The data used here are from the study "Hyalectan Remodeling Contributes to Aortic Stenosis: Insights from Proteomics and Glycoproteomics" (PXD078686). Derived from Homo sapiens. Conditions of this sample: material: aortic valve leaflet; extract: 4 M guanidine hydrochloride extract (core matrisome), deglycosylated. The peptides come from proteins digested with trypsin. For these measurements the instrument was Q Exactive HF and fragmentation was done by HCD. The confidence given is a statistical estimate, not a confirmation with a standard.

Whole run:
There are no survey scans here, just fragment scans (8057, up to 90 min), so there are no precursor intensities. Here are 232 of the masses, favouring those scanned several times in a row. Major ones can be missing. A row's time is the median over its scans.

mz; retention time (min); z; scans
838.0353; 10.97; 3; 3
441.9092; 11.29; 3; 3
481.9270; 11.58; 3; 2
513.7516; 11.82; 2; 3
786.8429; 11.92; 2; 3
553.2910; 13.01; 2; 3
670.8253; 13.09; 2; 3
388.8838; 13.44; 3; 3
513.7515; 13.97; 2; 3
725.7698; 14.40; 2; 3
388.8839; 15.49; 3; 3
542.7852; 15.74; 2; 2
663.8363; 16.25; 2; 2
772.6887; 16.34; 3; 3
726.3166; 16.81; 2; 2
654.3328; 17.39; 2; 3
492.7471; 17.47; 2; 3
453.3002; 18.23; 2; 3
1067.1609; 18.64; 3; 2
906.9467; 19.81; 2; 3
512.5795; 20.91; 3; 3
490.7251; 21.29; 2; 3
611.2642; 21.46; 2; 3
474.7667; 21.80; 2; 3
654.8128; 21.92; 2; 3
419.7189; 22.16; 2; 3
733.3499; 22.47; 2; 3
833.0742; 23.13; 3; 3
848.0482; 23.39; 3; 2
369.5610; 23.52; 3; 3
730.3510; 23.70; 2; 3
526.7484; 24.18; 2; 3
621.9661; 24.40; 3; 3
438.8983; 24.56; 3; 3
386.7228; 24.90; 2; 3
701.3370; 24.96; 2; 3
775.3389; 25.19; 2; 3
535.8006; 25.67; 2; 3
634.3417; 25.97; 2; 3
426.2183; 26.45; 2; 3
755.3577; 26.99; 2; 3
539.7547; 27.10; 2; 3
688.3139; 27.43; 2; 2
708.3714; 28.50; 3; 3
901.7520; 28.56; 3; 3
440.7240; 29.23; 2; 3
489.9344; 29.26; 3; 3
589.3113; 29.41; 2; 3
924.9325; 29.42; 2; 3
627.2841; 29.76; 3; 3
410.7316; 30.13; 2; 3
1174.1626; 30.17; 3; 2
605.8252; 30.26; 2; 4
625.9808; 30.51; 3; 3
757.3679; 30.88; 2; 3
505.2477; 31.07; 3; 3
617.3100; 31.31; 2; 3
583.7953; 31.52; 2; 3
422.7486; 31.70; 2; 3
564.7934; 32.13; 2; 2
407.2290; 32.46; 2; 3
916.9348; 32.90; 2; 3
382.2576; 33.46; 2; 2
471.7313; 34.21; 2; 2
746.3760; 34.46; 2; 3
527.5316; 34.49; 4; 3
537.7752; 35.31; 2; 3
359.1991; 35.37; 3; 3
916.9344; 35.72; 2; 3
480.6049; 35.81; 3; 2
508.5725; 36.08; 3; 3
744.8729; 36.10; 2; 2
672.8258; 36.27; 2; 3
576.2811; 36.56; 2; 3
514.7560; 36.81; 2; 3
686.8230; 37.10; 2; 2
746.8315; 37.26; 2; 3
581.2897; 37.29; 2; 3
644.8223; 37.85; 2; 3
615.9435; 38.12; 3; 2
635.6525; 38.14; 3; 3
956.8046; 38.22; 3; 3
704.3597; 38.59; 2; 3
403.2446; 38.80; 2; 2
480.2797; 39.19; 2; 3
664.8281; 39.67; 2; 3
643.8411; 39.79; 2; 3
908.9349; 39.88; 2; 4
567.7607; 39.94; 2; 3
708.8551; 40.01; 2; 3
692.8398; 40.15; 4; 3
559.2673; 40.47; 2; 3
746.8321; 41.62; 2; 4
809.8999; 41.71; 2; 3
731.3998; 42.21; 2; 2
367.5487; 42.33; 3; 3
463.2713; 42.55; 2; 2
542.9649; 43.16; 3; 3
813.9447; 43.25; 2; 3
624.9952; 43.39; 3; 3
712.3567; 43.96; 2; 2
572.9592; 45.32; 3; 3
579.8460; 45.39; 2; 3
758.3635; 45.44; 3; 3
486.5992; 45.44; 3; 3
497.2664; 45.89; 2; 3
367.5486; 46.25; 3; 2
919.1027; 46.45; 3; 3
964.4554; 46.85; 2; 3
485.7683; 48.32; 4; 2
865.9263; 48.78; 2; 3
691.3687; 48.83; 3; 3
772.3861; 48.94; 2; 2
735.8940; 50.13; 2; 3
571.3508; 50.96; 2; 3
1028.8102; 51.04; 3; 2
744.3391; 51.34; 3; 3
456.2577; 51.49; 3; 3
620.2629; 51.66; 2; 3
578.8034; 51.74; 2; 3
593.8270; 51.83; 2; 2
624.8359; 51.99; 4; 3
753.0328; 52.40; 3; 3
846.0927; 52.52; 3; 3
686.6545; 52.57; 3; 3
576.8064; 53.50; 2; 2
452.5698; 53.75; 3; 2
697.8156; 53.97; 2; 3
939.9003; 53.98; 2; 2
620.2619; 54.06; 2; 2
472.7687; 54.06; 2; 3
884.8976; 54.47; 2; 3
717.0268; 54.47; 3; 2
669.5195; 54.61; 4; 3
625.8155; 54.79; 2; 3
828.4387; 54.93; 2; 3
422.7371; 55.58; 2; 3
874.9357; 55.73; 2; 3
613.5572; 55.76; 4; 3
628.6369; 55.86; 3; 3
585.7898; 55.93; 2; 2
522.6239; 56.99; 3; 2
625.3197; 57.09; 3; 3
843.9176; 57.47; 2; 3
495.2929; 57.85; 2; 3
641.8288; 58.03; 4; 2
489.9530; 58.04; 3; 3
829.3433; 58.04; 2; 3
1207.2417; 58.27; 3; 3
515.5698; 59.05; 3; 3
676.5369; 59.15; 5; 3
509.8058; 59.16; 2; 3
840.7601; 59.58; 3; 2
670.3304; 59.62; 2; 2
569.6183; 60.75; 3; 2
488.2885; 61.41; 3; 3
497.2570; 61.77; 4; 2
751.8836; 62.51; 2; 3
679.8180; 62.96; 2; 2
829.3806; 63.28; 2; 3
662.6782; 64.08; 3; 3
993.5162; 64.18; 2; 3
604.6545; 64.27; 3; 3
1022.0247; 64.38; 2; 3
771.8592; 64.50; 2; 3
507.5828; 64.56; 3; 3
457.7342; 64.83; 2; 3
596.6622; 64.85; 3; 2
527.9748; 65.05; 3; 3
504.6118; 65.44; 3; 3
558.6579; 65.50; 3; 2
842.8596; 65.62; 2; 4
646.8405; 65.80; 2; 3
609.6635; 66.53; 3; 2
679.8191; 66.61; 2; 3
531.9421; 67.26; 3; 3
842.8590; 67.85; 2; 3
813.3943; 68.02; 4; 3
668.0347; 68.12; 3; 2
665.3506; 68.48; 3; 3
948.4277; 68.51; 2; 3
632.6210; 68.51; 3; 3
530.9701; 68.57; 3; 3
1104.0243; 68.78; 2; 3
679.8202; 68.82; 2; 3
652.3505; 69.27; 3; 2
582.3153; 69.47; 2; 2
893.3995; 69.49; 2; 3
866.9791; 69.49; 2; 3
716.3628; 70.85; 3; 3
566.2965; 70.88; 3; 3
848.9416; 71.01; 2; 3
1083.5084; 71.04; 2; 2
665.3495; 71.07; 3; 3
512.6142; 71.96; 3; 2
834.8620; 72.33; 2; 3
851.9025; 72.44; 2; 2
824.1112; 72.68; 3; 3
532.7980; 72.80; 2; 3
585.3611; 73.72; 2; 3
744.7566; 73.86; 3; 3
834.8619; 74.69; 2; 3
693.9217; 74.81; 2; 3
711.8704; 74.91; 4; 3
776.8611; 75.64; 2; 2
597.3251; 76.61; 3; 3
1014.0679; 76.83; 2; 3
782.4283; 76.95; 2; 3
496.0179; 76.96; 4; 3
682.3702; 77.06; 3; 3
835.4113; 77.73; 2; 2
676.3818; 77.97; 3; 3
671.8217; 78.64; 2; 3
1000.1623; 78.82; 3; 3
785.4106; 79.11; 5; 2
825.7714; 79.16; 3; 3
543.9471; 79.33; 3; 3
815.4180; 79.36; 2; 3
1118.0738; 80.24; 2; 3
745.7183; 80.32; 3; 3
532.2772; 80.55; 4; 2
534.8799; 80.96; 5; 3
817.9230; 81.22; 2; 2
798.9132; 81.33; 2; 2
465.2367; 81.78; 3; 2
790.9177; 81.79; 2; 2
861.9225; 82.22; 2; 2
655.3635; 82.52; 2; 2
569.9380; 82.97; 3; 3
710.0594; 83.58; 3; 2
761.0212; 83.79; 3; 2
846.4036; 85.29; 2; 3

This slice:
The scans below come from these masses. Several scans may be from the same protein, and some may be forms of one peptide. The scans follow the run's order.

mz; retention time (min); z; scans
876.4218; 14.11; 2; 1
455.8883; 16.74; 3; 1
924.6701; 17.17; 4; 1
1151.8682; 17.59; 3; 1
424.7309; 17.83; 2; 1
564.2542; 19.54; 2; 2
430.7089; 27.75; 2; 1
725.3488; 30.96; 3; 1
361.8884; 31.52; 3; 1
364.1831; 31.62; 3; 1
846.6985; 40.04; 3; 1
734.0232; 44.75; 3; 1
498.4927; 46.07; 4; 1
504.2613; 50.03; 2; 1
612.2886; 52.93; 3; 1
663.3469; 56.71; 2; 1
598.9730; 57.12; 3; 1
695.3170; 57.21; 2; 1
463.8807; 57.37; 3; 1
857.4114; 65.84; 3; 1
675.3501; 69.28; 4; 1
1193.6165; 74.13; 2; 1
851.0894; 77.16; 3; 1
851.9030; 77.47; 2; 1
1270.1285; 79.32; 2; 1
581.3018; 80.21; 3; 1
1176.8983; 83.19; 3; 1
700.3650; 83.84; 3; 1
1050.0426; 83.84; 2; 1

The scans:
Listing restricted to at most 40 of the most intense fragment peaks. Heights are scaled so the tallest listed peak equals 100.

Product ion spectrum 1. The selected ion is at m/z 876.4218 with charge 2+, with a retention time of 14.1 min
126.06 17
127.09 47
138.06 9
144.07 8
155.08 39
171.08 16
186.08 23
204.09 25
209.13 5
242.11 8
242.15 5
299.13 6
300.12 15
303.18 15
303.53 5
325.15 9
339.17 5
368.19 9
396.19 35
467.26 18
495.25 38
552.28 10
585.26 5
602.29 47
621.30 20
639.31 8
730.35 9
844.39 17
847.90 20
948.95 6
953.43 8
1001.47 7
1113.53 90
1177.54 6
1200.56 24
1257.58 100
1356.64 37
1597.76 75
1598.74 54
Possible peptides: no confident match

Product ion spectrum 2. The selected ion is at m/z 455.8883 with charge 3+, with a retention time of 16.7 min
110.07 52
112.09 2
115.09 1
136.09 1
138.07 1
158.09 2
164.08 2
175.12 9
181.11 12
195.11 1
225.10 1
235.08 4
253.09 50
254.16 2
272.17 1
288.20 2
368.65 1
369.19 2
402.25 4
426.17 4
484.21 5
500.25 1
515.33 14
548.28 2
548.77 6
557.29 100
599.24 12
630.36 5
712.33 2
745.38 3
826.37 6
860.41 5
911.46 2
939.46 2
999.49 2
Possible peptides:
  HDPRDDDLNLR - high
Ion assignments:
110.07 52 imm. H
112.09 2 imm. R-NH3
115.09 1 none
136.09 1 none
138.07 1 none
158.09 2 y1-NH3
164.08 2 none
175.12 9 y1
181.11 12 none
195.11 1 none
225.10 1 a2
235.08 4 b2-H2O
253.09 50 b2
254.16 2 internal PR
272.17 1 none
288.20 2 y2
368.65 1 b6++
369.19 2 internal DPR
402.25 4 y3
426.17 4 b7++
484.21 5 internal DPRD
500.25 1 y8-NH3++
515.33 14 y4
548.28 2 y9-H2O++
548.77 6 y9-NH3++
557.29 100 y9++
599.24 12 internal PRDDD
630.36 5 y5
712.33 2 internal PRDDDL
745.38 3 y6
826.37 6 none
860.41 5 y7
911.46 2 none
939.46 2 none
999.49 2 y8-NH3

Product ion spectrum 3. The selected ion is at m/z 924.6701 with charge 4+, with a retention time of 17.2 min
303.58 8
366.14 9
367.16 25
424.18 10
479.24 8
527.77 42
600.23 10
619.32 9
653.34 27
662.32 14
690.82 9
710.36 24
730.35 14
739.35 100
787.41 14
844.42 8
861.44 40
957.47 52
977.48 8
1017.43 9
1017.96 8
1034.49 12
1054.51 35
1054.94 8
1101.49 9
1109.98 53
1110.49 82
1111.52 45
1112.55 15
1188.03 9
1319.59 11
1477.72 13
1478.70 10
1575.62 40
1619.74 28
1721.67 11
Possible peptides:
  VGDRGPAGPP(ox)GGP(ox)GDKGDP(ox)GEDGQPGPDGPP(ox)GPAGTTGQR - very low
Ion assignments:
303.58 8 none
366.14 9 none
367.16 25 internal PGPD
424.18 10 internal PGPDG
479.24 8 y10++
527.77 42 y11++
600.23 10 none
619.32 9 y6
653.34 27 b7
662.32 14 y14++
690.82 9 y15++
710.36 24 b8
730.35 14 y16-H2O++
739.35 100 y16++
787.41 14 y8
844.42 8 y9
861.44 40 none
957.47 52 y10
977.48 8 b11
1017.43 9 b22++
1017.96 8 none
1034.49 12 b12
1054.51 35 y11
1054.94 8 none
1101.49 9 b24-NH3++
1109.98 53 b24++
1110.49 82 b24++ isotope
1111.52 45 none
1112.55 15 none
1188.03 9 none
1319.59 11 b15
1477.72 13 y16
1478.70 10 none
1575.62 40 none
1619.74 28 b18
1721.67 11 none

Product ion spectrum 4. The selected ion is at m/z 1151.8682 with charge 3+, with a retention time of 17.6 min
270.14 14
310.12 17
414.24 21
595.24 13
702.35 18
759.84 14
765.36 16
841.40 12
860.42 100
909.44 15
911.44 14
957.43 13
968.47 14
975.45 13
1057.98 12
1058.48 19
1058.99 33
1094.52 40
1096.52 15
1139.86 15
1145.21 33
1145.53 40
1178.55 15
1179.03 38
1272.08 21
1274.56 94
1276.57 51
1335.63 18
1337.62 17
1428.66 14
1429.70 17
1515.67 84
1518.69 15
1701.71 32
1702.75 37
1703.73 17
Possible peptides: no confident match

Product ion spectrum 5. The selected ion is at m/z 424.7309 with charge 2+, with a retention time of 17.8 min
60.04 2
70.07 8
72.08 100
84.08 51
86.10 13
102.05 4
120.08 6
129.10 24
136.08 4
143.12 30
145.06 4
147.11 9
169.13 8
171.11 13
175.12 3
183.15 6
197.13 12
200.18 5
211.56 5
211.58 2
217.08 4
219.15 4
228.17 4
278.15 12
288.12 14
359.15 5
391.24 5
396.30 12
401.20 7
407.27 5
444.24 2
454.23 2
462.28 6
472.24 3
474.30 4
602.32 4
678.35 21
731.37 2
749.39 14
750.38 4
Possible peptides:
  VASEALMK - high
Ion assignments:
60.04 2 imm. S
70.07 8 none
72.08 100 imm. V
84.08 51 imm. K-NH3
86.10 13 imm. L/I
102.05 4 imm. E
120.08 6 none
129.10 24 y1-H2O
136.08 4 none
143.12 30 a2
145.06 4 none
147.11 9 y1
169.13 8 none
171.11 13 b2
175.12 3 none
183.15 6 none
197.13 12 none
200.18 5 none
211.56 5 none
211.58 2 none
217.08 4 internal SE
219.15 4 none
228.17 4 none
278.15 12 y2
288.12 14 internal ASE
359.15 5 internal ASEA
391.24 5 y3
396.30 12 none
401.20 7 internal SEAL
407.27 5 none
444.24 2 none
454.23 2 none
462.28 6 y4
472.24 3 none
474.30 4 none
602.32 4 none
678.35 21 y6
731.37 2 y7-H2O
749.39 14 y7
750.38 4 none

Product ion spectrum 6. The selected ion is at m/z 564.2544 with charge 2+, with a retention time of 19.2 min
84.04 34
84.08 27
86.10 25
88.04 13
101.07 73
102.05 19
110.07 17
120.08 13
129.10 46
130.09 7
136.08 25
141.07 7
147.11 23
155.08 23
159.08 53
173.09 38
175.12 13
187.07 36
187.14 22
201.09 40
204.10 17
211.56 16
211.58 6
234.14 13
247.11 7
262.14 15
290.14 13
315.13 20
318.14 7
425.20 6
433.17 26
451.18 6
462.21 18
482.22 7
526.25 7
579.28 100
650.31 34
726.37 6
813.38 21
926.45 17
Possible peptides:
  DAQYAPGYDK - high
Ion assignments:
84.04 34 imm. Q-NH3
84.08 27 imm. K-NH3
86.10 25 none
88.04 13 a1
101.07 73 imm. Q
102.05 19 none
110.07 17 none
120.08 13 none
129.10 46 y1-H2O
130.09 7 y1-NH3
136.08 25 imm. Y
141.07 7 none
147.11 23 y1
155.08 23 internal PG
159.08 53 a2
173.09 38 none
175.12 13 none
187.07 36 b2
187.14 22 none
201.09 40 none
204.10 17 none
211.56 16 none
211.58 6 none
234.14 13 none
247.11 7 none
262.14 15 y2
290.14 13 y5++
315.13 20 b3
318.14 7 internal PGY
425.20 6 y3
433.17 26 internal PGYD
451.18 6 none
462.21 18 y8-H2O++
482.22 7 y4
526.25 7 none
579.28 100 y5
650.31 34 y6
726.37 6 none
813.38 21 y7
926.45 17 none

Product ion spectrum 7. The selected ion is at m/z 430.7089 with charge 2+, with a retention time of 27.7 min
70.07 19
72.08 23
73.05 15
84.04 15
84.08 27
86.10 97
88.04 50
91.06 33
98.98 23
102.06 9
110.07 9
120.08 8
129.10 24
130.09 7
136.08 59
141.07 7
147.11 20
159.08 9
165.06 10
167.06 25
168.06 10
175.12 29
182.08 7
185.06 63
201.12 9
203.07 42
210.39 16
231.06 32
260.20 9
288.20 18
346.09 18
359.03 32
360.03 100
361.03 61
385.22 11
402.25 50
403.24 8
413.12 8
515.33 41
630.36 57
Against scan 2, this peptide measures about 505.24 Da lighter. The peaks in common include that scan's y1, y2, y3, y4 and y5.
Possible peptides:
  DDDLNLR - high
Ion assignments:
70.07 19 none
72.08 23 none
73.05 15 none
84.04 15 none
84.08 27 none
86.10 97 imm. L/I
88.04 50 a1
91.06 33 none
98.98 23 none
102.06 9 none
110.07 9 none
120.08 8 none
129.10 24 none
130.09 7 none
136.08 59 none
141.07 7 none
147.11 20 none
159.08 9 none
165.06 10 none
167.06 25 none
168.06 10 none
175.12 29 y1
182.08 7 none
185.06 63 none
201.12 9 none
203.07 42 a2
210.39 16 none
231.06 32 b2
260.20 9 none
288.20 18 y2
346.09 18 b3
359.03 32 none
360.03 100 none
361.03 61 none
385.22 11 y3-NH3
402.25 50 y3
403.24 8 none
413.12 8 none
515.33 41 y4
630.36 57 y5

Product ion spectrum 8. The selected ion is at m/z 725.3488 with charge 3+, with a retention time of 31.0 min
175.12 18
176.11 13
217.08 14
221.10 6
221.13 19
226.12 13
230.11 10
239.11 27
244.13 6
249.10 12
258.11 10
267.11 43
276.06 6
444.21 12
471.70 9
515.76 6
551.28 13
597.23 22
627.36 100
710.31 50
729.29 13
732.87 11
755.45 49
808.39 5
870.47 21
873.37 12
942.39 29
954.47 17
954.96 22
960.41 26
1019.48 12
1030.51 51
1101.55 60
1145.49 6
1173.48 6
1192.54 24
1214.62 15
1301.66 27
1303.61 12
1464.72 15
Possible peptides:
  HESENLYSIAC(cam)DKPQQVR - high
Ion assignments:
175.12 18 y1
176.11 13 none
217.08 14 internal ES
221.10 6 none
221.13 19 none
226.12 13 internal PQ
230.11 10 none
239.11 27 a2
244.13 6 internal DK
249.10 12 b2-H2O
258.11 10 none
267.11 43 b2
276.06 6 internal C(cam)D
444.21 12 internal SENL
471.70 9 b8-H2O++
515.76 6 y8++
551.28 13 y9++
597.23 22 b5
627.36 100 y5
710.31 50 b6
729.29 13 none
732.87 11 y12++
755.45 49 y6
808.39 5 none
870.47 21 none
873.37 12 b7
942.39 29 b8-H2O
954.47 17 y16++
954.96 22 none
960.41 26 b8
1019.48 12 none
1030.51 51 y8
1101.55 60 y9
1145.49 6 none
1173.48 6 none
1192.54 24 none
1214.62 15 y10
1301.66 27 y11
1303.61 12 none
1464.72 15 y12

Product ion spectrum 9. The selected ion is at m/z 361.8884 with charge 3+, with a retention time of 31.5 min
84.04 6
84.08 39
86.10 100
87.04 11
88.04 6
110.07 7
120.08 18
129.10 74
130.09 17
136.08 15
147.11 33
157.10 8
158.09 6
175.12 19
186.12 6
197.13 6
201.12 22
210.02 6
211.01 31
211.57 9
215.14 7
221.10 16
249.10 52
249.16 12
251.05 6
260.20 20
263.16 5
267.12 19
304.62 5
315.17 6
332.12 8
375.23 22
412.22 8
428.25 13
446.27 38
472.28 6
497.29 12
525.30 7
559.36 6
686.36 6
Possible peptides:
  GKEIPLASLR - high
Ion assignments:
84.04 6 imm. E-H2O
84.08 39 imm. K-NH3
86.10 100 imm. L/I
87.04 11 none
88.04 6 none
110.07 7 none
120.08 18 none
129.10 74 none
130.09 17 none
136.08 15 none
147.11 33 none
157.10 8 none
158.09 6 y1-NH3
175.12 19 y1
186.12 6 b2
197.13 6 none
201.12 22 none
210.02 6 none
211.01 31 none
211.57 9 none
215.14 7 none
221.10 16 none
249.10 52 none
249.16 12 none
251.05 6 none
260.20 20 none
263.16 5 b5++
267.12 19 none
304.62 5 none
315.17 6 b3
332.12 8 none
375.23 22 y3
412.22 8 none
428.25 13 b4
446.27 38 y4
472.28 6 none
497.29 12 none
525.30 7 b5
559.36 6 y5
686.36 6 none

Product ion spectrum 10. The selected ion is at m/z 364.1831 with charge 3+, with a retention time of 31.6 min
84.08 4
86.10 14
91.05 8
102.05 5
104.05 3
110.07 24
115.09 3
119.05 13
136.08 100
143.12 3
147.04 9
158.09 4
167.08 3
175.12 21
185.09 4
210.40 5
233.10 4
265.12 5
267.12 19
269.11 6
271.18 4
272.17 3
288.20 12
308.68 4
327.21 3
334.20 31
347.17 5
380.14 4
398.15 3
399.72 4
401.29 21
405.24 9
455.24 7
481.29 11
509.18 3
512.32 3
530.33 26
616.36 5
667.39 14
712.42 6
Possible peptides:
  YEMHELLR - high
Ion assignments:
84.08 4 none
86.10 14 imm. L/I
91.05 8 none
102.05 5 imm. E
104.05 3 imm. M
110.07 24 imm. H
115.09 3 none
119.05 13 none
136.08 100 imm. Y
143.12 3 none
147.04 9 none
158.09 4 y1-NH3
167.08 3 none
175.12 21 y1
185.09 4 none
210.40 5 none
233.10 4 none
265.12 5 a2
267.12 19 none
269.11 6 internal MH
271.18 4 y2-NH3
272.17 3 none
288.20 12 y2
308.68 4 none
327.21 3 none
334.20 31 y5++
347.17 5 none
380.14 4 internal EMH-H2O
398.15 3 internal EMH
399.72 4 y6++
401.29 21 y3
405.24 9 none
455.24 7 y7-H2O++
481.29 11 none
509.18 3 none
512.32 3 y4-H2O
530.33 26 y4
616.36 5 none
667.39 14 y5
712.42 6 none

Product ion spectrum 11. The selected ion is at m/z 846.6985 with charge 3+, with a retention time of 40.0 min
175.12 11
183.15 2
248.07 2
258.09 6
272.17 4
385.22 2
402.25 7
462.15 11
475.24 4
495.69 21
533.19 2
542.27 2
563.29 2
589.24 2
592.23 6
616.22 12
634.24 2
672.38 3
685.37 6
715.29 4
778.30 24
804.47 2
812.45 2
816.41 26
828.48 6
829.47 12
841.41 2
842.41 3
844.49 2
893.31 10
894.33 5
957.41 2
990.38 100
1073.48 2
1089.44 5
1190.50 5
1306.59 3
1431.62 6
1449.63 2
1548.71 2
Possible peptides:
  KVSC(cam)PIMPC(cam)SN(deam)ATVPDGEC(cam)C(cam)PR picked at isotope +2 - medium
  KVSC(cam)PIMPC(cam)SNATVPDGEC(cam)C(cam)PR picked at isotope +3 - very low
The 1 Da shift has two readings: isotope or deamidation.
Ion assignments for the leading candidate:
175.12 11 y1
183.15 2 none
248.07 2 internal SC(cam)
258.09 6 internal C(cam)P
272.17 4 y2
385.22 2 none
402.25 7 none
462.15 11 none
475.24 4 b4
495.69 21 y8++
533.19 2 none
542.27 2 none
563.29 2 none
589.24 2 none
592.23 6 y4
616.22 12 none
634.24 2 none
672.38 3 none
685.37 6 b6
715.29 4 none
778.30 24 y6
804.47 2 none
812.45 2 none
816.41 26 b7
828.48 6 none
829.47 12 none
841.41 2 none
842.41 3 none
844.49 2 none
893.31 10 y7
894.33 5 none
957.41 2 none
990.38 100 y8
1073.48 2 b9
1089.44 5 y9
1190.50 5 y10
1306.59 3 none
1431.62 6 none
1449.63 2 none
1548.71 2 none

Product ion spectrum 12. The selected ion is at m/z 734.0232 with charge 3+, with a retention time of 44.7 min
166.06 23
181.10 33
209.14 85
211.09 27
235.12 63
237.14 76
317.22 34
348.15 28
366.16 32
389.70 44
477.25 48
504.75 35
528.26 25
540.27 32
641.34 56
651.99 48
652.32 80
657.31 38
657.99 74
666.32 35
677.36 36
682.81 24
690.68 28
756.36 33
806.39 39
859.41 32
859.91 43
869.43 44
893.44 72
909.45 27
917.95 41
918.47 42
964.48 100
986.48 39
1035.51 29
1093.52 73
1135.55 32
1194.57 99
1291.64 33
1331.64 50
Possible peptides:
  MPHVQYIHTEASESLC(cam)GLK - high
Ion assignments:
166.06 23 none
181.10 33 none
209.14 85 internal HV-CO
211.09 27 b2-H2O
235.12 63 internal PH
237.14 76 internal HV
317.22 34 y3
348.15 28 b3-H2O
366.16 32 b3
389.70 44 none
477.25 48 y4
504.75 35 none
528.26 25 internal HVQY
540.27 32 none
641.34 56 none
651.99 48 none
652.32 80 none
657.31 38 y12-H2O++
657.99 74 y17+++
666.32 35 y12++
677.36 36 y6
682.81 24 none
690.68 28 none
756.36 33 b6
806.39 39 none
859.41 32 y15-H2O++
859.91 43 y15-NH3++
869.43 44 b7
893.44 72 y8
909.45 27 y16-NH3++
917.95 41 y16++
918.47 42 none
964.48 100 y9
986.48 39 y17++
1035.51 29 none
1093.52 73 y10
1135.55 32 none
1194.57 99 y11
1291.64 33 none
1331.64 50 y12

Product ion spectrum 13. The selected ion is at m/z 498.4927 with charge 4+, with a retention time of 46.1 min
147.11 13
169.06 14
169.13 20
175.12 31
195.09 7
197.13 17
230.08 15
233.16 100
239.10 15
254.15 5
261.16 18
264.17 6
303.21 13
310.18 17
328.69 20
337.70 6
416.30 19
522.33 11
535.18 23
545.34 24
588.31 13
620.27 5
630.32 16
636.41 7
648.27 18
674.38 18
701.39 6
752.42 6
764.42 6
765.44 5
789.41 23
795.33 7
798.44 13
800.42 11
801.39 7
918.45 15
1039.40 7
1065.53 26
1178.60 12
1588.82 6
Possible peptides:
  FIEGGDGHLFEDEEIKR - high
Ion assignments:
147.11 13 none
169.06 14 none
169.13 20 none
175.12 31 y1
195.09 7 internal GH
197.13 17 none
230.08 15 internal GGD
233.16 100 a2
239.10 15 none
254.15 5 none
261.16 18 b2
264.17 6 y4-H2O++
303.21 13 y2
310.18 17 none
328.69 20 y5-H2O++
337.70 6 y5++
416.30 19 y3
522.33 11 none
535.18 23 none
545.34 24 y4
588.31 13 none
620.27 5 none
630.32 16 none
636.41 7 none
648.27 18 none
674.38 18 y5
701.39 6 none
752.42 6 none
764.42 6 none
765.44 5 none
789.41 23 y6
795.33 7 b8-H2O
798.44 13 none
800.42 11 none
801.39 7 none
918.45 15 y7
1039.40 7 none
1065.53 26 y8
1178.60 12 y9
1588.82 6 none

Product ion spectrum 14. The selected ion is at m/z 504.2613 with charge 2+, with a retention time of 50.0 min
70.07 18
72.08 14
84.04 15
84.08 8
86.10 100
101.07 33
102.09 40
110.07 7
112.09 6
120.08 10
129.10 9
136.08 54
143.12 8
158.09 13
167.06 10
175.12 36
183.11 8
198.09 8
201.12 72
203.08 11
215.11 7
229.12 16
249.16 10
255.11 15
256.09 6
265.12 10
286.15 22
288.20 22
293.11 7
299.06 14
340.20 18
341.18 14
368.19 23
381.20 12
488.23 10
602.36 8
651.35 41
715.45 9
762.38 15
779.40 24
Possible peptides:
  DLQFSEIR - high
Ion assignments:
70.07 18 none
72.08 14 none
84.04 15 imm. E-H2O
84.08 8 none
86.10 100 imm. L/I
101.07 33 imm. Q
102.09 40 none
110.07 7 none
112.09 6 imm. R-NH3
120.08 10 imm. F
129.10 9 none
136.08 54 none
143.12 8 none
158.09 13 y1-NH3
167.06 10 none
175.12 36 y1
183.11 8 none
198.09 8 none
201.12 72 a2
203.08 11 none
215.11 7 none
229.12 16 b2
249.16 10 none
255.11 15 none
256.09 6 none
265.12 10 none
286.15 22 none
288.20 22 y2
293.11 7 none
299.06 14 none
340.20 18 none
341.18 14 none
368.19 23 none
381.20 12 y6-H2O++
488.23 10 none
602.36 8 none
651.35 41 y5
715.45 9 none
762.38 15 y6-NH3
779.40 24 y6

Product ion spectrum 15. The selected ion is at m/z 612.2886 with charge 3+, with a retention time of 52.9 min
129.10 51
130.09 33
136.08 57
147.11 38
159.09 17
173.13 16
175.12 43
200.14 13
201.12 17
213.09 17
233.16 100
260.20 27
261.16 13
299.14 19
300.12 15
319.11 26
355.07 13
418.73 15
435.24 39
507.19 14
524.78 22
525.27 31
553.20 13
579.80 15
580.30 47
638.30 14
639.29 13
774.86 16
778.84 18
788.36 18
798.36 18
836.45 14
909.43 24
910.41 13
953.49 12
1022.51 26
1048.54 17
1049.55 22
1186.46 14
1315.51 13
Compared with scan 13, the neutral mass is about 156.10 Da lighter. The peaks in common include scan 13's b2. Shifted by that mass: scan 13's y2 to 147.11 (y1 here), y3 to 260.20 (y2 here), y8 to 909.43 (y7 here), y9 to 1022.51 (y8 here).
Possible peptides:
  FIEGGDGHLFEDEEIK - fairly high
Ion assignments:
129.10 51 y1-H2O
130.09 33 y1-NH3
136.08 57 none
147.11 38 y1
159.09 17 none
173.13 16 none
175.12 43 none
200.14 13 none
201.12 17 none
213.09 17 none
233.16 100 a2
260.20 27 y2
261.16 13 b2
299.14 19 none
300.12 15 none
319.11 26 none
355.07 13 none
418.73 15 none
435.24 39 none
507.19 14 none
524.78 22 none
525.27 31 none
553.20 13 none
579.80 15 none
580.30 47 y9++
638.30 14 none
639.29 13 none
774.86 16 none
778.84 18 y14-H2O++
788.36 18 none
798.36 18 none
836.45 14 none
909.43 24 y7
910.41 13 none
953.49 12 none
1022.51 26 y8
1048.54 17 none
1049.55 22 none
1186.46 14 none
1315.51 13 none

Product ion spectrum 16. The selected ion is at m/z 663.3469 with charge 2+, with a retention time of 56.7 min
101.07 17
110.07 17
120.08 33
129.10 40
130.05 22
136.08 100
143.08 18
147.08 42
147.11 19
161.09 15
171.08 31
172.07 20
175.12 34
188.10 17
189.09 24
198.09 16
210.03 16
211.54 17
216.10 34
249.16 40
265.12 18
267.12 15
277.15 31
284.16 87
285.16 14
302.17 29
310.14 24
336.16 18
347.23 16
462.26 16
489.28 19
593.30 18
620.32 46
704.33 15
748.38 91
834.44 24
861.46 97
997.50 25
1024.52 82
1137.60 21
Possible peptides:
  NTLYLQMSSLR - high
Ion assignments:
101.07 17 imm. Q
110.07 17 none
120.08 33 none
129.10 40 none
130.05 22 none
136.08 100 imm. Y
143.08 18 none
147.08 42 none
147.11 19 none
161.09 15 none
171.08 31 none
172.07 20 none
175.12 34 y1
188.10 17 a2
189.09 24 none
198.09 16 b2-H2O
210.03 16 none
211.54 17 none
216.10 34 b2
249.16 40 none
265.12 18 none
267.12 15 none
277.15 31 none
284.16 87 none
285.16 14 none
302.17 29 none
310.14 24 none
336.16 18 none
347.23 16 none
462.26 16 y4
489.28 19 none
593.30 18 y5
620.32 46 none
704.33 15 y6-NH3
748.38 91 none
834.44 24 y7
861.46 97 none
997.50 25 y8
1024.52 82 none
1137.60 21 none

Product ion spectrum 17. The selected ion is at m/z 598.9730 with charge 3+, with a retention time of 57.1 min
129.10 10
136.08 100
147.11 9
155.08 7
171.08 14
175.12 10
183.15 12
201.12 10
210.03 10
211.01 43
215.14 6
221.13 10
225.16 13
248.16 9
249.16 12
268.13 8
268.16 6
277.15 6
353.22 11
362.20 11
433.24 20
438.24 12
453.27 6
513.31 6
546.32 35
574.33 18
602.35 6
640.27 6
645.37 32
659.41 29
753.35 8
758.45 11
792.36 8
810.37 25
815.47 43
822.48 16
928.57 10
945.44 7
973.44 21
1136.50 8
Possible peptides:
  AGDHTTGLGYYLLANTK - high
Ion assignments:
129.10 10 y1-H2O
136.08 100 imm. Y
147.11 9 y1
155.08 7 none
171.08 14 none
175.12 10 none
183.15 12 none
201.12 10 none
210.03 10 none
211.01 43 none
215.14 6 none
221.13 10 none
225.16 13 none
248.16 9 y2
249.16 12 internal YL-CO
268.13 8 none
268.16 6 none
277.15 6 internal YL
353.22 11 none
362.20 11 y3
433.24 20 y4
438.24 12 none
453.27 6 none
513.31 6 none
546.32 35 y5
574.33 18 none
602.35 6 none
640.27 6 b7
645.37 32 none
659.41 29 y6
753.35 8 b8
758.45 11 none
792.36 8 b9-H2O
810.37 25 b9
815.47 43 none
822.48 16 y7
928.57 10 none
945.44 7 a10
973.44 21 b10
1136.50 8 b11

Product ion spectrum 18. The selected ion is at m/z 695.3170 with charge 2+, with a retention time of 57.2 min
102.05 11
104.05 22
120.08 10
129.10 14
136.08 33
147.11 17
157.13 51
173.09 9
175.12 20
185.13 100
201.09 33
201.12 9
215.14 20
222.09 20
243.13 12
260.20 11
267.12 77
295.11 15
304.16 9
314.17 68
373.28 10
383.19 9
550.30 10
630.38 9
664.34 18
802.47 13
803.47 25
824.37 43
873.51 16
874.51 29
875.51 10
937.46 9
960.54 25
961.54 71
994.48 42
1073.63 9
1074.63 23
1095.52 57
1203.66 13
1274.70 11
Possible peptides:
  MYTGLC(cam)NFVER - high
Ion assignments:
102.05 11 imm. E
104.05 22 imm. M
120.08 10 imm. F
129.10 14 none
136.08 33 imm. Y
147.11 17 none
157.13 51 none
173.09 9 none
175.12 20 y1
185.13 100 none
201.09 33 none
201.12 9 none
215.14 20 none
222.09 20 none
243.13 12 none
260.20 11 none
267.12 77 a2
295.11 15 b2
304.16 9 y2
314.17 68 none
373.28 10 none
383.19 9 none
550.30 10 y4
630.38 9 none
664.34 18 y5
802.47 13 none
803.47 25 none
824.37 43 y6
873.51 16 none
874.51 29 none
875.51 10 none
937.46 9 y7
960.54 25 none
961.54 71 none
994.48 42 y8
1073.63 9 none
1074.63 23 none
1095.52 57 y9
1203.66 13 none
1274.70 11 none

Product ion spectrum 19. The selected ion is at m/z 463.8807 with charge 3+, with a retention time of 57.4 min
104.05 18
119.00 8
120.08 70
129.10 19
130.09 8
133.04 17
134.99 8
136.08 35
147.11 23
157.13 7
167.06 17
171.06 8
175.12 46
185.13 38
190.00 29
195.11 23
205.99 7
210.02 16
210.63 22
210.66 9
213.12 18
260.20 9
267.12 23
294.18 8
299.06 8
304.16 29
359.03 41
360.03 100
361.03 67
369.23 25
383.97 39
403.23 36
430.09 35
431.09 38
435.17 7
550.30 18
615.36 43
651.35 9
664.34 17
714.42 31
Same neutral mass as scan 18, in a different charge state and at about the same time. The peaks in common include that scan's y1, y2, y4 and y5.
Possible peptides:
  MYTGLC(cam)NFVER - high
Ion assignments:
104.05 18 imm. M
119.00 8 none
120.08 70 imm. F
129.10 19 none
130.09 8 none
133.04 17 imm. C(cam)
134.99 8 none
136.08 35 imm. Y
147.11 23 none
157.13 7 none
167.06 17 none
171.06 8 none
175.12 46 y1
185.13 38 none
190.00 29 none
195.11 23 none
205.99 7 none
210.02 16 none
210.63 22 none
210.66 9 none
213.12 18 none
260.20 9 none
267.12 23 a2
294.18 8 none
299.06 8 none
304.16 29 y2
359.03 41 none
360.03 100 none
361.03 67 none
369.23 25 none
383.97 39 none
403.23 36 y3
430.09 35 none
431.09 38 none
435.17 7 b4-H2O
550.30 18 y4
615.36 43 none
651.35 9 none
664.34 17 y5
714.42 31 none

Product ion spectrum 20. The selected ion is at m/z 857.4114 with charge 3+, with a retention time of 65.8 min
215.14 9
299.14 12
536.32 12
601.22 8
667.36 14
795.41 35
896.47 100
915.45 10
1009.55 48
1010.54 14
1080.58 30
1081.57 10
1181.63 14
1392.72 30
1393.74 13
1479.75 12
Possible peptides:
  GSQFAYGDHQSPNTAITQMTFLR - fairly high
Ion assignments:
215.14 9 internal IT
299.14 12 none
536.32 12 y4
601.22 8 none
667.36 14 y5
795.41 35 y6
896.47 100 y7
915.45 10 none
1009.55 48 y8
1010.54 14 none
1080.58 30 y9
1081.57 10 none
1181.63 14 y10
1392.72 30 y12
1393.74 13 none
1479.75 12 y13

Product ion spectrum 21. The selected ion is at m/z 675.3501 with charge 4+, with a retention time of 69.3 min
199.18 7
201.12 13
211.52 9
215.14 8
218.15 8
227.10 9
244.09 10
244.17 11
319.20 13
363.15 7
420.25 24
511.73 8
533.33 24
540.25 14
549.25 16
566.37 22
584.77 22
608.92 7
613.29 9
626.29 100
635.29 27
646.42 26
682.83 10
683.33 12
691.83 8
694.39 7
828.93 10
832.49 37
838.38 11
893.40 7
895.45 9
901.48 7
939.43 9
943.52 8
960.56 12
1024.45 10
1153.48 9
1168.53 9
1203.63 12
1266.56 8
Possible peptides:
  M(ox)VSHHN(deam)LTTGATLINEQWLLTTAK picked at isotope +2 - low
  M(ox)VSHHNLTTGATLINEQWLLTTAK picked at isotope +3 - very low
  M(ox)VSHHNLTTGATLIN(deam)EQWLLTTAK picked at isotope +2 - very low
The 1 Da shift has two readings: isotope or deamidation.
Ion assignments for the leading candidate:
199.18 7 none
201.12 13 y2-NH3
211.52 9 none
215.14 8 none
218.15 8 y2
227.10 9 b4-H2O++
244.09 10 none
244.17 11 none
319.20 13 y3
363.15 7 none
420.25 24 y4
511.73 8 none
533.33 24 y5
540.25 14 none
549.25 16 none
566.37 22 none
584.77 22 none
608.92 7 none
613.29 9 none
626.29 100 none
635.29 27 none
646.42 26 y6
682.83 10 none
683.33 12 none
691.83 8 none
694.39 7 none
828.93 10 none
832.49 37 y7
838.38 11 none
893.40 7 none
895.45 9 none
901.48 7 none
939.43 9 none
943.52 8 y8-NH3
960.56 12 y8
1024.45 10 none
1153.48 9 none
1168.53 9 none
1203.63 12 y10
1266.56 8 none

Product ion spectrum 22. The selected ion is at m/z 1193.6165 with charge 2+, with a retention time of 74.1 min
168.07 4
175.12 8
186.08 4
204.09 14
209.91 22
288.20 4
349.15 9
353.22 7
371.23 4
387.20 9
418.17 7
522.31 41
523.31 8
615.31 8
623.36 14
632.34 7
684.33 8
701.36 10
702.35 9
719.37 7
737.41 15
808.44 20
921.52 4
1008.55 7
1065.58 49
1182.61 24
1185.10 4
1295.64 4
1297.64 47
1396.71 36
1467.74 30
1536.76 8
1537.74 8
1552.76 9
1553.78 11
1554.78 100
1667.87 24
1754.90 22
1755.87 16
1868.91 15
Possible peptides:
  LGLSFNSISAVDN(deam)GSLANTPHLR picked at isotope +2 - fairly high
Ion assignments:
168.07 4 none
175.12 8 y1
186.08 4 none
204.09 14 none
209.91 22 none
288.20 4 y2
349.15 9 internal SFN
353.22 7 b4-H2O
371.23 4 b4
387.20 9 none
418.17 7 none
522.31 41 y4
523.31 8 none
615.31 8 b6-NH3
623.36 14 y5
632.34 7 b6
684.33 8 none
701.36 10 b7-H2O
702.35 9 b7-NH3
719.37 7 b7
737.41 15 y6
808.44 20 y7
921.52 4 y8
1008.55 7 y9
1065.58 49 y10
1182.61 24 none
1185.10 4 none
1295.64 4 y12
1297.64 47 none
1396.71 36 none
1467.74 30 none
1536.76 8 none
1537.74 8 none
1552.76 9 y15
1553.78 11 none
1554.78 100 none
1667.87 24 none
1754.90 22 none
1755.87 16 none
1868.91 15 none

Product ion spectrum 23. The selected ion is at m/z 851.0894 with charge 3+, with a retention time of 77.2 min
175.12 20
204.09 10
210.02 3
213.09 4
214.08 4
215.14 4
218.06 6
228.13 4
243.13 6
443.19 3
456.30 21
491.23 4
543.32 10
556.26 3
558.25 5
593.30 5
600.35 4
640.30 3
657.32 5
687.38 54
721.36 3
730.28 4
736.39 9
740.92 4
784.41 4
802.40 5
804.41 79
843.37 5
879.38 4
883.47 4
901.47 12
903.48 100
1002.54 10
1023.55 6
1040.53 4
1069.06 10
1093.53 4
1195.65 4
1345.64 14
Possible peptides:
  GC(cam)SSSTSVLLTLDNNVVN(deam)GSSPAIR picked at isotope +2 - fairly high
Ion assignments:
175.12 20 y1
204.09 10 none
210.02 3 none
213.09 4 none
214.08 4 none
215.14 4 none
218.06 6 b2
228.13 4 none
243.13 6 none
443.19 3 internal DNNV
456.30 21 y4
491.23 4 none
543.32 10 y5
556.26 3 none
558.25 5 none
593.30 5 none
600.35 4 none
640.30 3 none
657.32 5 none
687.38 54 y7
721.36 3 none
730.28 4 none
736.39 9 none
740.92 4 none
784.41 4 none
802.40 5 y8
804.41 79 none
843.37 5 none
879.38 4 b9
883.47 4 y9-H2O
901.47 12 y9
903.48 100 none
1002.54 10 none
1023.55 6 none
1040.53 4 none
1069.06 10 none
1093.53 4 b11
1195.65 4 none
1345.64 14 none

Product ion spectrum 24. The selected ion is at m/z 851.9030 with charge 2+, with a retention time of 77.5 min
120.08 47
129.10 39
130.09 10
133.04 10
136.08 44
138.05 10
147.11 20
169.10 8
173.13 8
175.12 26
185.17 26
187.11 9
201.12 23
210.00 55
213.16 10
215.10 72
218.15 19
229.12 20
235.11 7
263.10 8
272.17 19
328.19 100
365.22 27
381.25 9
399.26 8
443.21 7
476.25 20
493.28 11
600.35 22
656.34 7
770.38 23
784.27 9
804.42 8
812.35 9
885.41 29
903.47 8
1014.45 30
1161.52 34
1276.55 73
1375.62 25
Possible peptides:
  VDLVDFEDNYQFAK - high
Ion assignments:
120.08 47 imm. F
129.10 39 y1-H2O
130.09 10 y1-NH3
133.04 10 none
136.08 44 imm. Y
138.05 10 none
147.11 20 y1
169.10 8 none
173.13 8 none
175.12 26 none
185.17 26 internal LV-CO
187.11 9 a2
201.12 23 y2-NH3
210.00 55 none
213.16 10 internal LV
215.10 72 b2
218.15 19 y2
229.12 20 internal DL
235.11 7 internal DF-CO
263.10 8 internal DF
272.17 19 none
328.19 100 b3
365.22 27 y3
381.25 9 none
399.26 8 none
443.21 7 y7++
476.25 20 y4-NH3
493.28 11 y4
600.35 22 none
656.34 7 y5
770.38 23 y6
784.27 9 none
804.42 8 none
812.35 9 none
885.41 29 y7
903.47 8 none
1014.45 30 y8
1161.52 34 y9
1276.55 73 y10
1375.62 25 y11

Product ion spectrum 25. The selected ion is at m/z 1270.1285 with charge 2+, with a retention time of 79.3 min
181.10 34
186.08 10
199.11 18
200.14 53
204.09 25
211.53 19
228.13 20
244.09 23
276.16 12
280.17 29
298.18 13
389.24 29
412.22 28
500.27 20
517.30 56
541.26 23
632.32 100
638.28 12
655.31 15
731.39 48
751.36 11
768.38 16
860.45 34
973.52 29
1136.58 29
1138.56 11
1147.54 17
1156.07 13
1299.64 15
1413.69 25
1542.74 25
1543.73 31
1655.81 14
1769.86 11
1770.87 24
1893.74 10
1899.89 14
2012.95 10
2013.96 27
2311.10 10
Possible peptides: no reliable match

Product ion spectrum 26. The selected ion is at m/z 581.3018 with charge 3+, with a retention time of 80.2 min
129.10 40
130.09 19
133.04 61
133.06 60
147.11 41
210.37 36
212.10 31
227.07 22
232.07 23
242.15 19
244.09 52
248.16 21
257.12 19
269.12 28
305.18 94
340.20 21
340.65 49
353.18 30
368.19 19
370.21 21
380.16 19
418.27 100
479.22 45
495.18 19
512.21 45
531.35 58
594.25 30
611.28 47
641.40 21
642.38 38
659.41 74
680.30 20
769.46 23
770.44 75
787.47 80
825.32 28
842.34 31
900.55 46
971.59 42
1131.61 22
Possible peptides:
  DQGPNVC(cam)ALQQILGTK - high
Ion assignments:
129.10 40 y1-H2O
130.09 19 y1-NH3
133.04 61 imm. C(cam)
133.06 60 none
147.11 41 y1
210.37 36 none
212.10 31 internal PN
227.07 22 b2-NH3
232.07 23 internal C(cam)A
242.15 19 internal LQ
244.09 52 b2
248.16 21 y2
257.12 19 internal QQ
269.12 28 internal GPN
305.18 94 y3
340.20 21 none
340.65 49 none
353.18 30 none
368.19 19 internal GPNV
370.21 21 internal LQQ
380.16 19 b4-H2O
418.27 100 y4
479.22 45 none
495.18 19 b5-NH3
512.21 45 b5
531.35 58 y5
594.25 30 b6-NH3
611.28 47 b6
641.40 21 y6-H2O
642.38 38 y6-NH3
659.41 74 y6
680.30 20 none
769.46 23 y7-H2O
770.44 75 y7-NH3
787.47 80 y7
825.32 28 b8-NH3
842.34 31 b8
900.55 46 y8
971.59 42 y9
1131.61 22 y10

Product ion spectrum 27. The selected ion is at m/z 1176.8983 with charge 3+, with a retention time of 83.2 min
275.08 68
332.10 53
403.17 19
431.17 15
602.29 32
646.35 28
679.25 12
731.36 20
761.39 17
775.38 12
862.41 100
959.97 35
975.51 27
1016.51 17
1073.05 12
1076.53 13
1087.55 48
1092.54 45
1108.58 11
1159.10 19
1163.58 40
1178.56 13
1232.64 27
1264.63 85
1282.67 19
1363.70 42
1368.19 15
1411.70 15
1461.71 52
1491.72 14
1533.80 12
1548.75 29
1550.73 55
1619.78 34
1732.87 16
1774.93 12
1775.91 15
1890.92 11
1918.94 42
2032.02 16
Possible peptides:
  NC(cam)GVNC(cam)SGDVFTALIGEIASPNYPKPYPENSR picked at isotope +2 - fairly high
Ion assignments:
275.08 68 b2
332.10 53 b3
403.17 19 a4
431.17 15 b4
602.29 32 y5
646.35 28 none
679.25 12 none
731.36 20 y12++
761.39 17 none
775.38 12 none
862.41 100 y7
959.97 35 y17++
975.51 27 none
1016.51 17 y18++
1073.05 12 y19++
1076.53 13 none
1087.55 48 y9
1092.54 45 none
1108.58 11 y20++
1159.10 19 y21++
1163.58 40 none
1178.56 13 none
1232.64 27 y22++
1264.63 85 none
1282.67 19 none
1363.70 42 none
1368.19 15 y25++
1411.70 15 y26++
1461.71 52 y12
1491.72 14 y27++
1533.80 12 none
1548.75 29 y13
1550.73 55 none
1619.78 34 y14
1732.87 16 y15
1774.93 12 none
1775.91 15 none
1890.92 11 none
1918.94 42 y17
2032.02 16 y18

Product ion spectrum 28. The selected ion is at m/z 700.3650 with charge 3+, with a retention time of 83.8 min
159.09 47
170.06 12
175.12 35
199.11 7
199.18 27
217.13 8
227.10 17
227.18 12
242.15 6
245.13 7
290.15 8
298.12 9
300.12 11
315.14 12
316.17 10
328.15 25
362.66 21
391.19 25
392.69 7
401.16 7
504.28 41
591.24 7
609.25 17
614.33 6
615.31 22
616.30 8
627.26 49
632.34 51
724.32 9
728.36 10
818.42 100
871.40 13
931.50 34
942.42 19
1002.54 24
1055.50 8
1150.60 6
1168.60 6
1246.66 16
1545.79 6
Possible peptides:
  LLPETPSDPFAIWQITDR - high
Ion assignments:
159.09 47 imm. W
170.06 12 none
175.12 35 y1
199.11 7 internal TP
199.18 27 a2
217.13 8 internal PF-CO
227.10 17 internal PE
227.18 12 b2
242.15 6 internal QI
245.13 7 internal PF
290.15 8 y2
298.12 9 none
300.12 11 internal PSD
315.14 12 internal WQ
316.17 10 internal PFA
328.15 25 internal PET
362.66 21 none
391.19 25 y3
392.69 7 none
401.16 7 none
504.28 41 y4
591.24 7 none
609.25 17 none
614.33 6 y5-H2O
615.31 22 y5-NH3
616.30 8 none
627.26 49 internal PETPSD
632.34 51 y5
724.32 9 none
728.36 10 none
818.42 100 y6
871.40 13 none
931.50 34 y7
942.42 19 none
1002.54 24 y8
1055.50 8 none
1150.60 6 none
1168.60 6 none
1246.66 16 y10
1545.79 6 none

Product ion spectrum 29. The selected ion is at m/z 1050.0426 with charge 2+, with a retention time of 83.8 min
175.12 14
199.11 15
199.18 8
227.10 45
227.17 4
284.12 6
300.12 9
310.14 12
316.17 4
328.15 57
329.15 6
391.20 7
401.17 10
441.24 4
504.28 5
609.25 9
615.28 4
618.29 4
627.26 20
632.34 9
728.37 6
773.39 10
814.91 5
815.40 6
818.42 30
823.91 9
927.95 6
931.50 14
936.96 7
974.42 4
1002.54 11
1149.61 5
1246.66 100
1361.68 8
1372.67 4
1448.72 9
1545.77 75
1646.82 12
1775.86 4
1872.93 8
Same neutral mass as scan 28, in a different charge state and at about the same time. The peaks in common include that scan's y1, y3, y4, y5, y6, y7, y8 and y10.
Possible peptides:
  LLPETPSDPFAIWQITDR - high
Ion assignments:
175.12 14 y1
199.11 15 internal TP
199.18 8 a2
227.10 45 internal PE
227.17 4 b2
284.12 6 none
300.12 9 internal PSD
310.14 12 internal PET-H2O
316.17 4 internal PFA
328.15 57 internal PET
329.15 6 none
391.20 7 y3
401.17 10 internal TPSD
441.24 4 none
504.28 5 y4
609.25 9 none
615.28 4 internal PSDPFA
618.29 4 none
627.26 20 internal PETPSD
632.34 9 y5
728.37 6 none
773.39 10 y13++
814.91 5 y14-H2O++
815.40 6 y14-NH3++
818.42 30 y6
823.91 9 y14++
927.95 6 y16-H2O++
931.50 14 y7
936.96 7 y16++
974.42 4 none
1002.54 11 y8
1149.61 5 y9
1246.66 100 y10
1361.68 8 y11
1372.67 4 none
1448.72 9 y12
1545.77 75 y13
1646.82 12 y14
1775.86 4 y15
1872.93 8 y16

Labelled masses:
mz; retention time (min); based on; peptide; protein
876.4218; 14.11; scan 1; no label; -
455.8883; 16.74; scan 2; HDPRDDDLNLR; COL6A2
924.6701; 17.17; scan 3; VGDRGPAGPP(ox)GGP(ox)GDKGDP(ox)GEDGQPGPDGPP(ox)GPAGTTGQR (only a guess); COL5A2, if the peptide is right
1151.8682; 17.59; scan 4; no label; -
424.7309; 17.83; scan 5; VASEALMK; POSTN
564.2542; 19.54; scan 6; DAQYAPGYDK; CFB
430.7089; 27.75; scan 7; DDDLNLR; COL6A2
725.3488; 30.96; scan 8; HESENLYSIAC(cam)DKPQQVR; COL6A2
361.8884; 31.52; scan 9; GKEIPLASLR; COL8A1
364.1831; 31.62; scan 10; YEMHELLR; SERPINA10
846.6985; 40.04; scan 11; KVSC(cam)PIMPC(cam)SN(deam)ATVPDGEC(cam)C(cam)PR picked at isotope +2 (uncertain); THBS1
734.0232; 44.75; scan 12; MPHVQYIHTEASESLC(cam)GLK; TIMP3
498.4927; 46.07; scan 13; FIEGGDGHLFEDEEIKR; POSTN
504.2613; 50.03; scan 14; DLQFSEIR; TNXB (or a close relative)
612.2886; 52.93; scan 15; FIEGGDGHLFEDEEIK; POSTN
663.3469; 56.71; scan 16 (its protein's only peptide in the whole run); NTLYLQMSSLR; IGHV3-64D (rests on one peptide)
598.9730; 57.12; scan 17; AGDHTTGLGYYLLANTK; MAMDC2
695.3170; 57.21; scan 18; MYTGLC(cam)NFVER; TIMP3
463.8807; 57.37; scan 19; MYTGLC(cam)NFVER; TIMP3
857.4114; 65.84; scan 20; GSQFAYGDHQSPNTAITQMTFLR; COL5A2
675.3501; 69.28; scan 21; M(ox)VSHHN(deam)LTTGATLINEQWLLTTAK picked at isotope +2 (uncertain); HP (or a close relative)
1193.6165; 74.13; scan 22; LGLSFNSISAVDN(deam)GSLANTPHLR picked at isotope +2; DCN
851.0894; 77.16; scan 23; GC(cam)SSSTSVLLTLDNNVVN(deam)GSSPAIR picked at isotope +2; THBS1
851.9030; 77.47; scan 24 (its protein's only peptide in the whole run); VDLVDFEDNYQFAK; FCN2 (rests on one peptide)
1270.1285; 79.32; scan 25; no label; -
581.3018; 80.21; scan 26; DQGPNVC(cam)ALQQILGTK; POSTN
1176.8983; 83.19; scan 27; NC(cam)GVNC(cam)SGDVFTALIGEIASPNYPKPYPENSR picked at isotope +2; C1S
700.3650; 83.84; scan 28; LLPETPSDPFAIWQITDR; COL12A1
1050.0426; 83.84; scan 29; LLPETPSDPFAIWQITDR; COL12A1

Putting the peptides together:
- Scans 2, 7 and 8: 3 peptides of Collagen alpha-2(VI) chain (COL6A2, P12110). These scans cover residues 735-745 and 767-784 of its 1019 residues.
- Scans 5, 13, 15 and 26: 4 peptides of Periostin (POSTN, Q15063). These scans cover residues 38-53, 295-302 and 790-806 of its 836 residues.
- Scans 11 and 23: 2 peptides of Thrombospondin-1 (THBS1, P07996). These scans cover residues 231-255 and 350-371 of its 1170 residues.
- Scans 12, 18 and 19: 2 peptides of Metalloproteinase inhibitor 3 (TIMP3, P35625). These scans cover residues 76-94 and 113-123 of its 211 residues.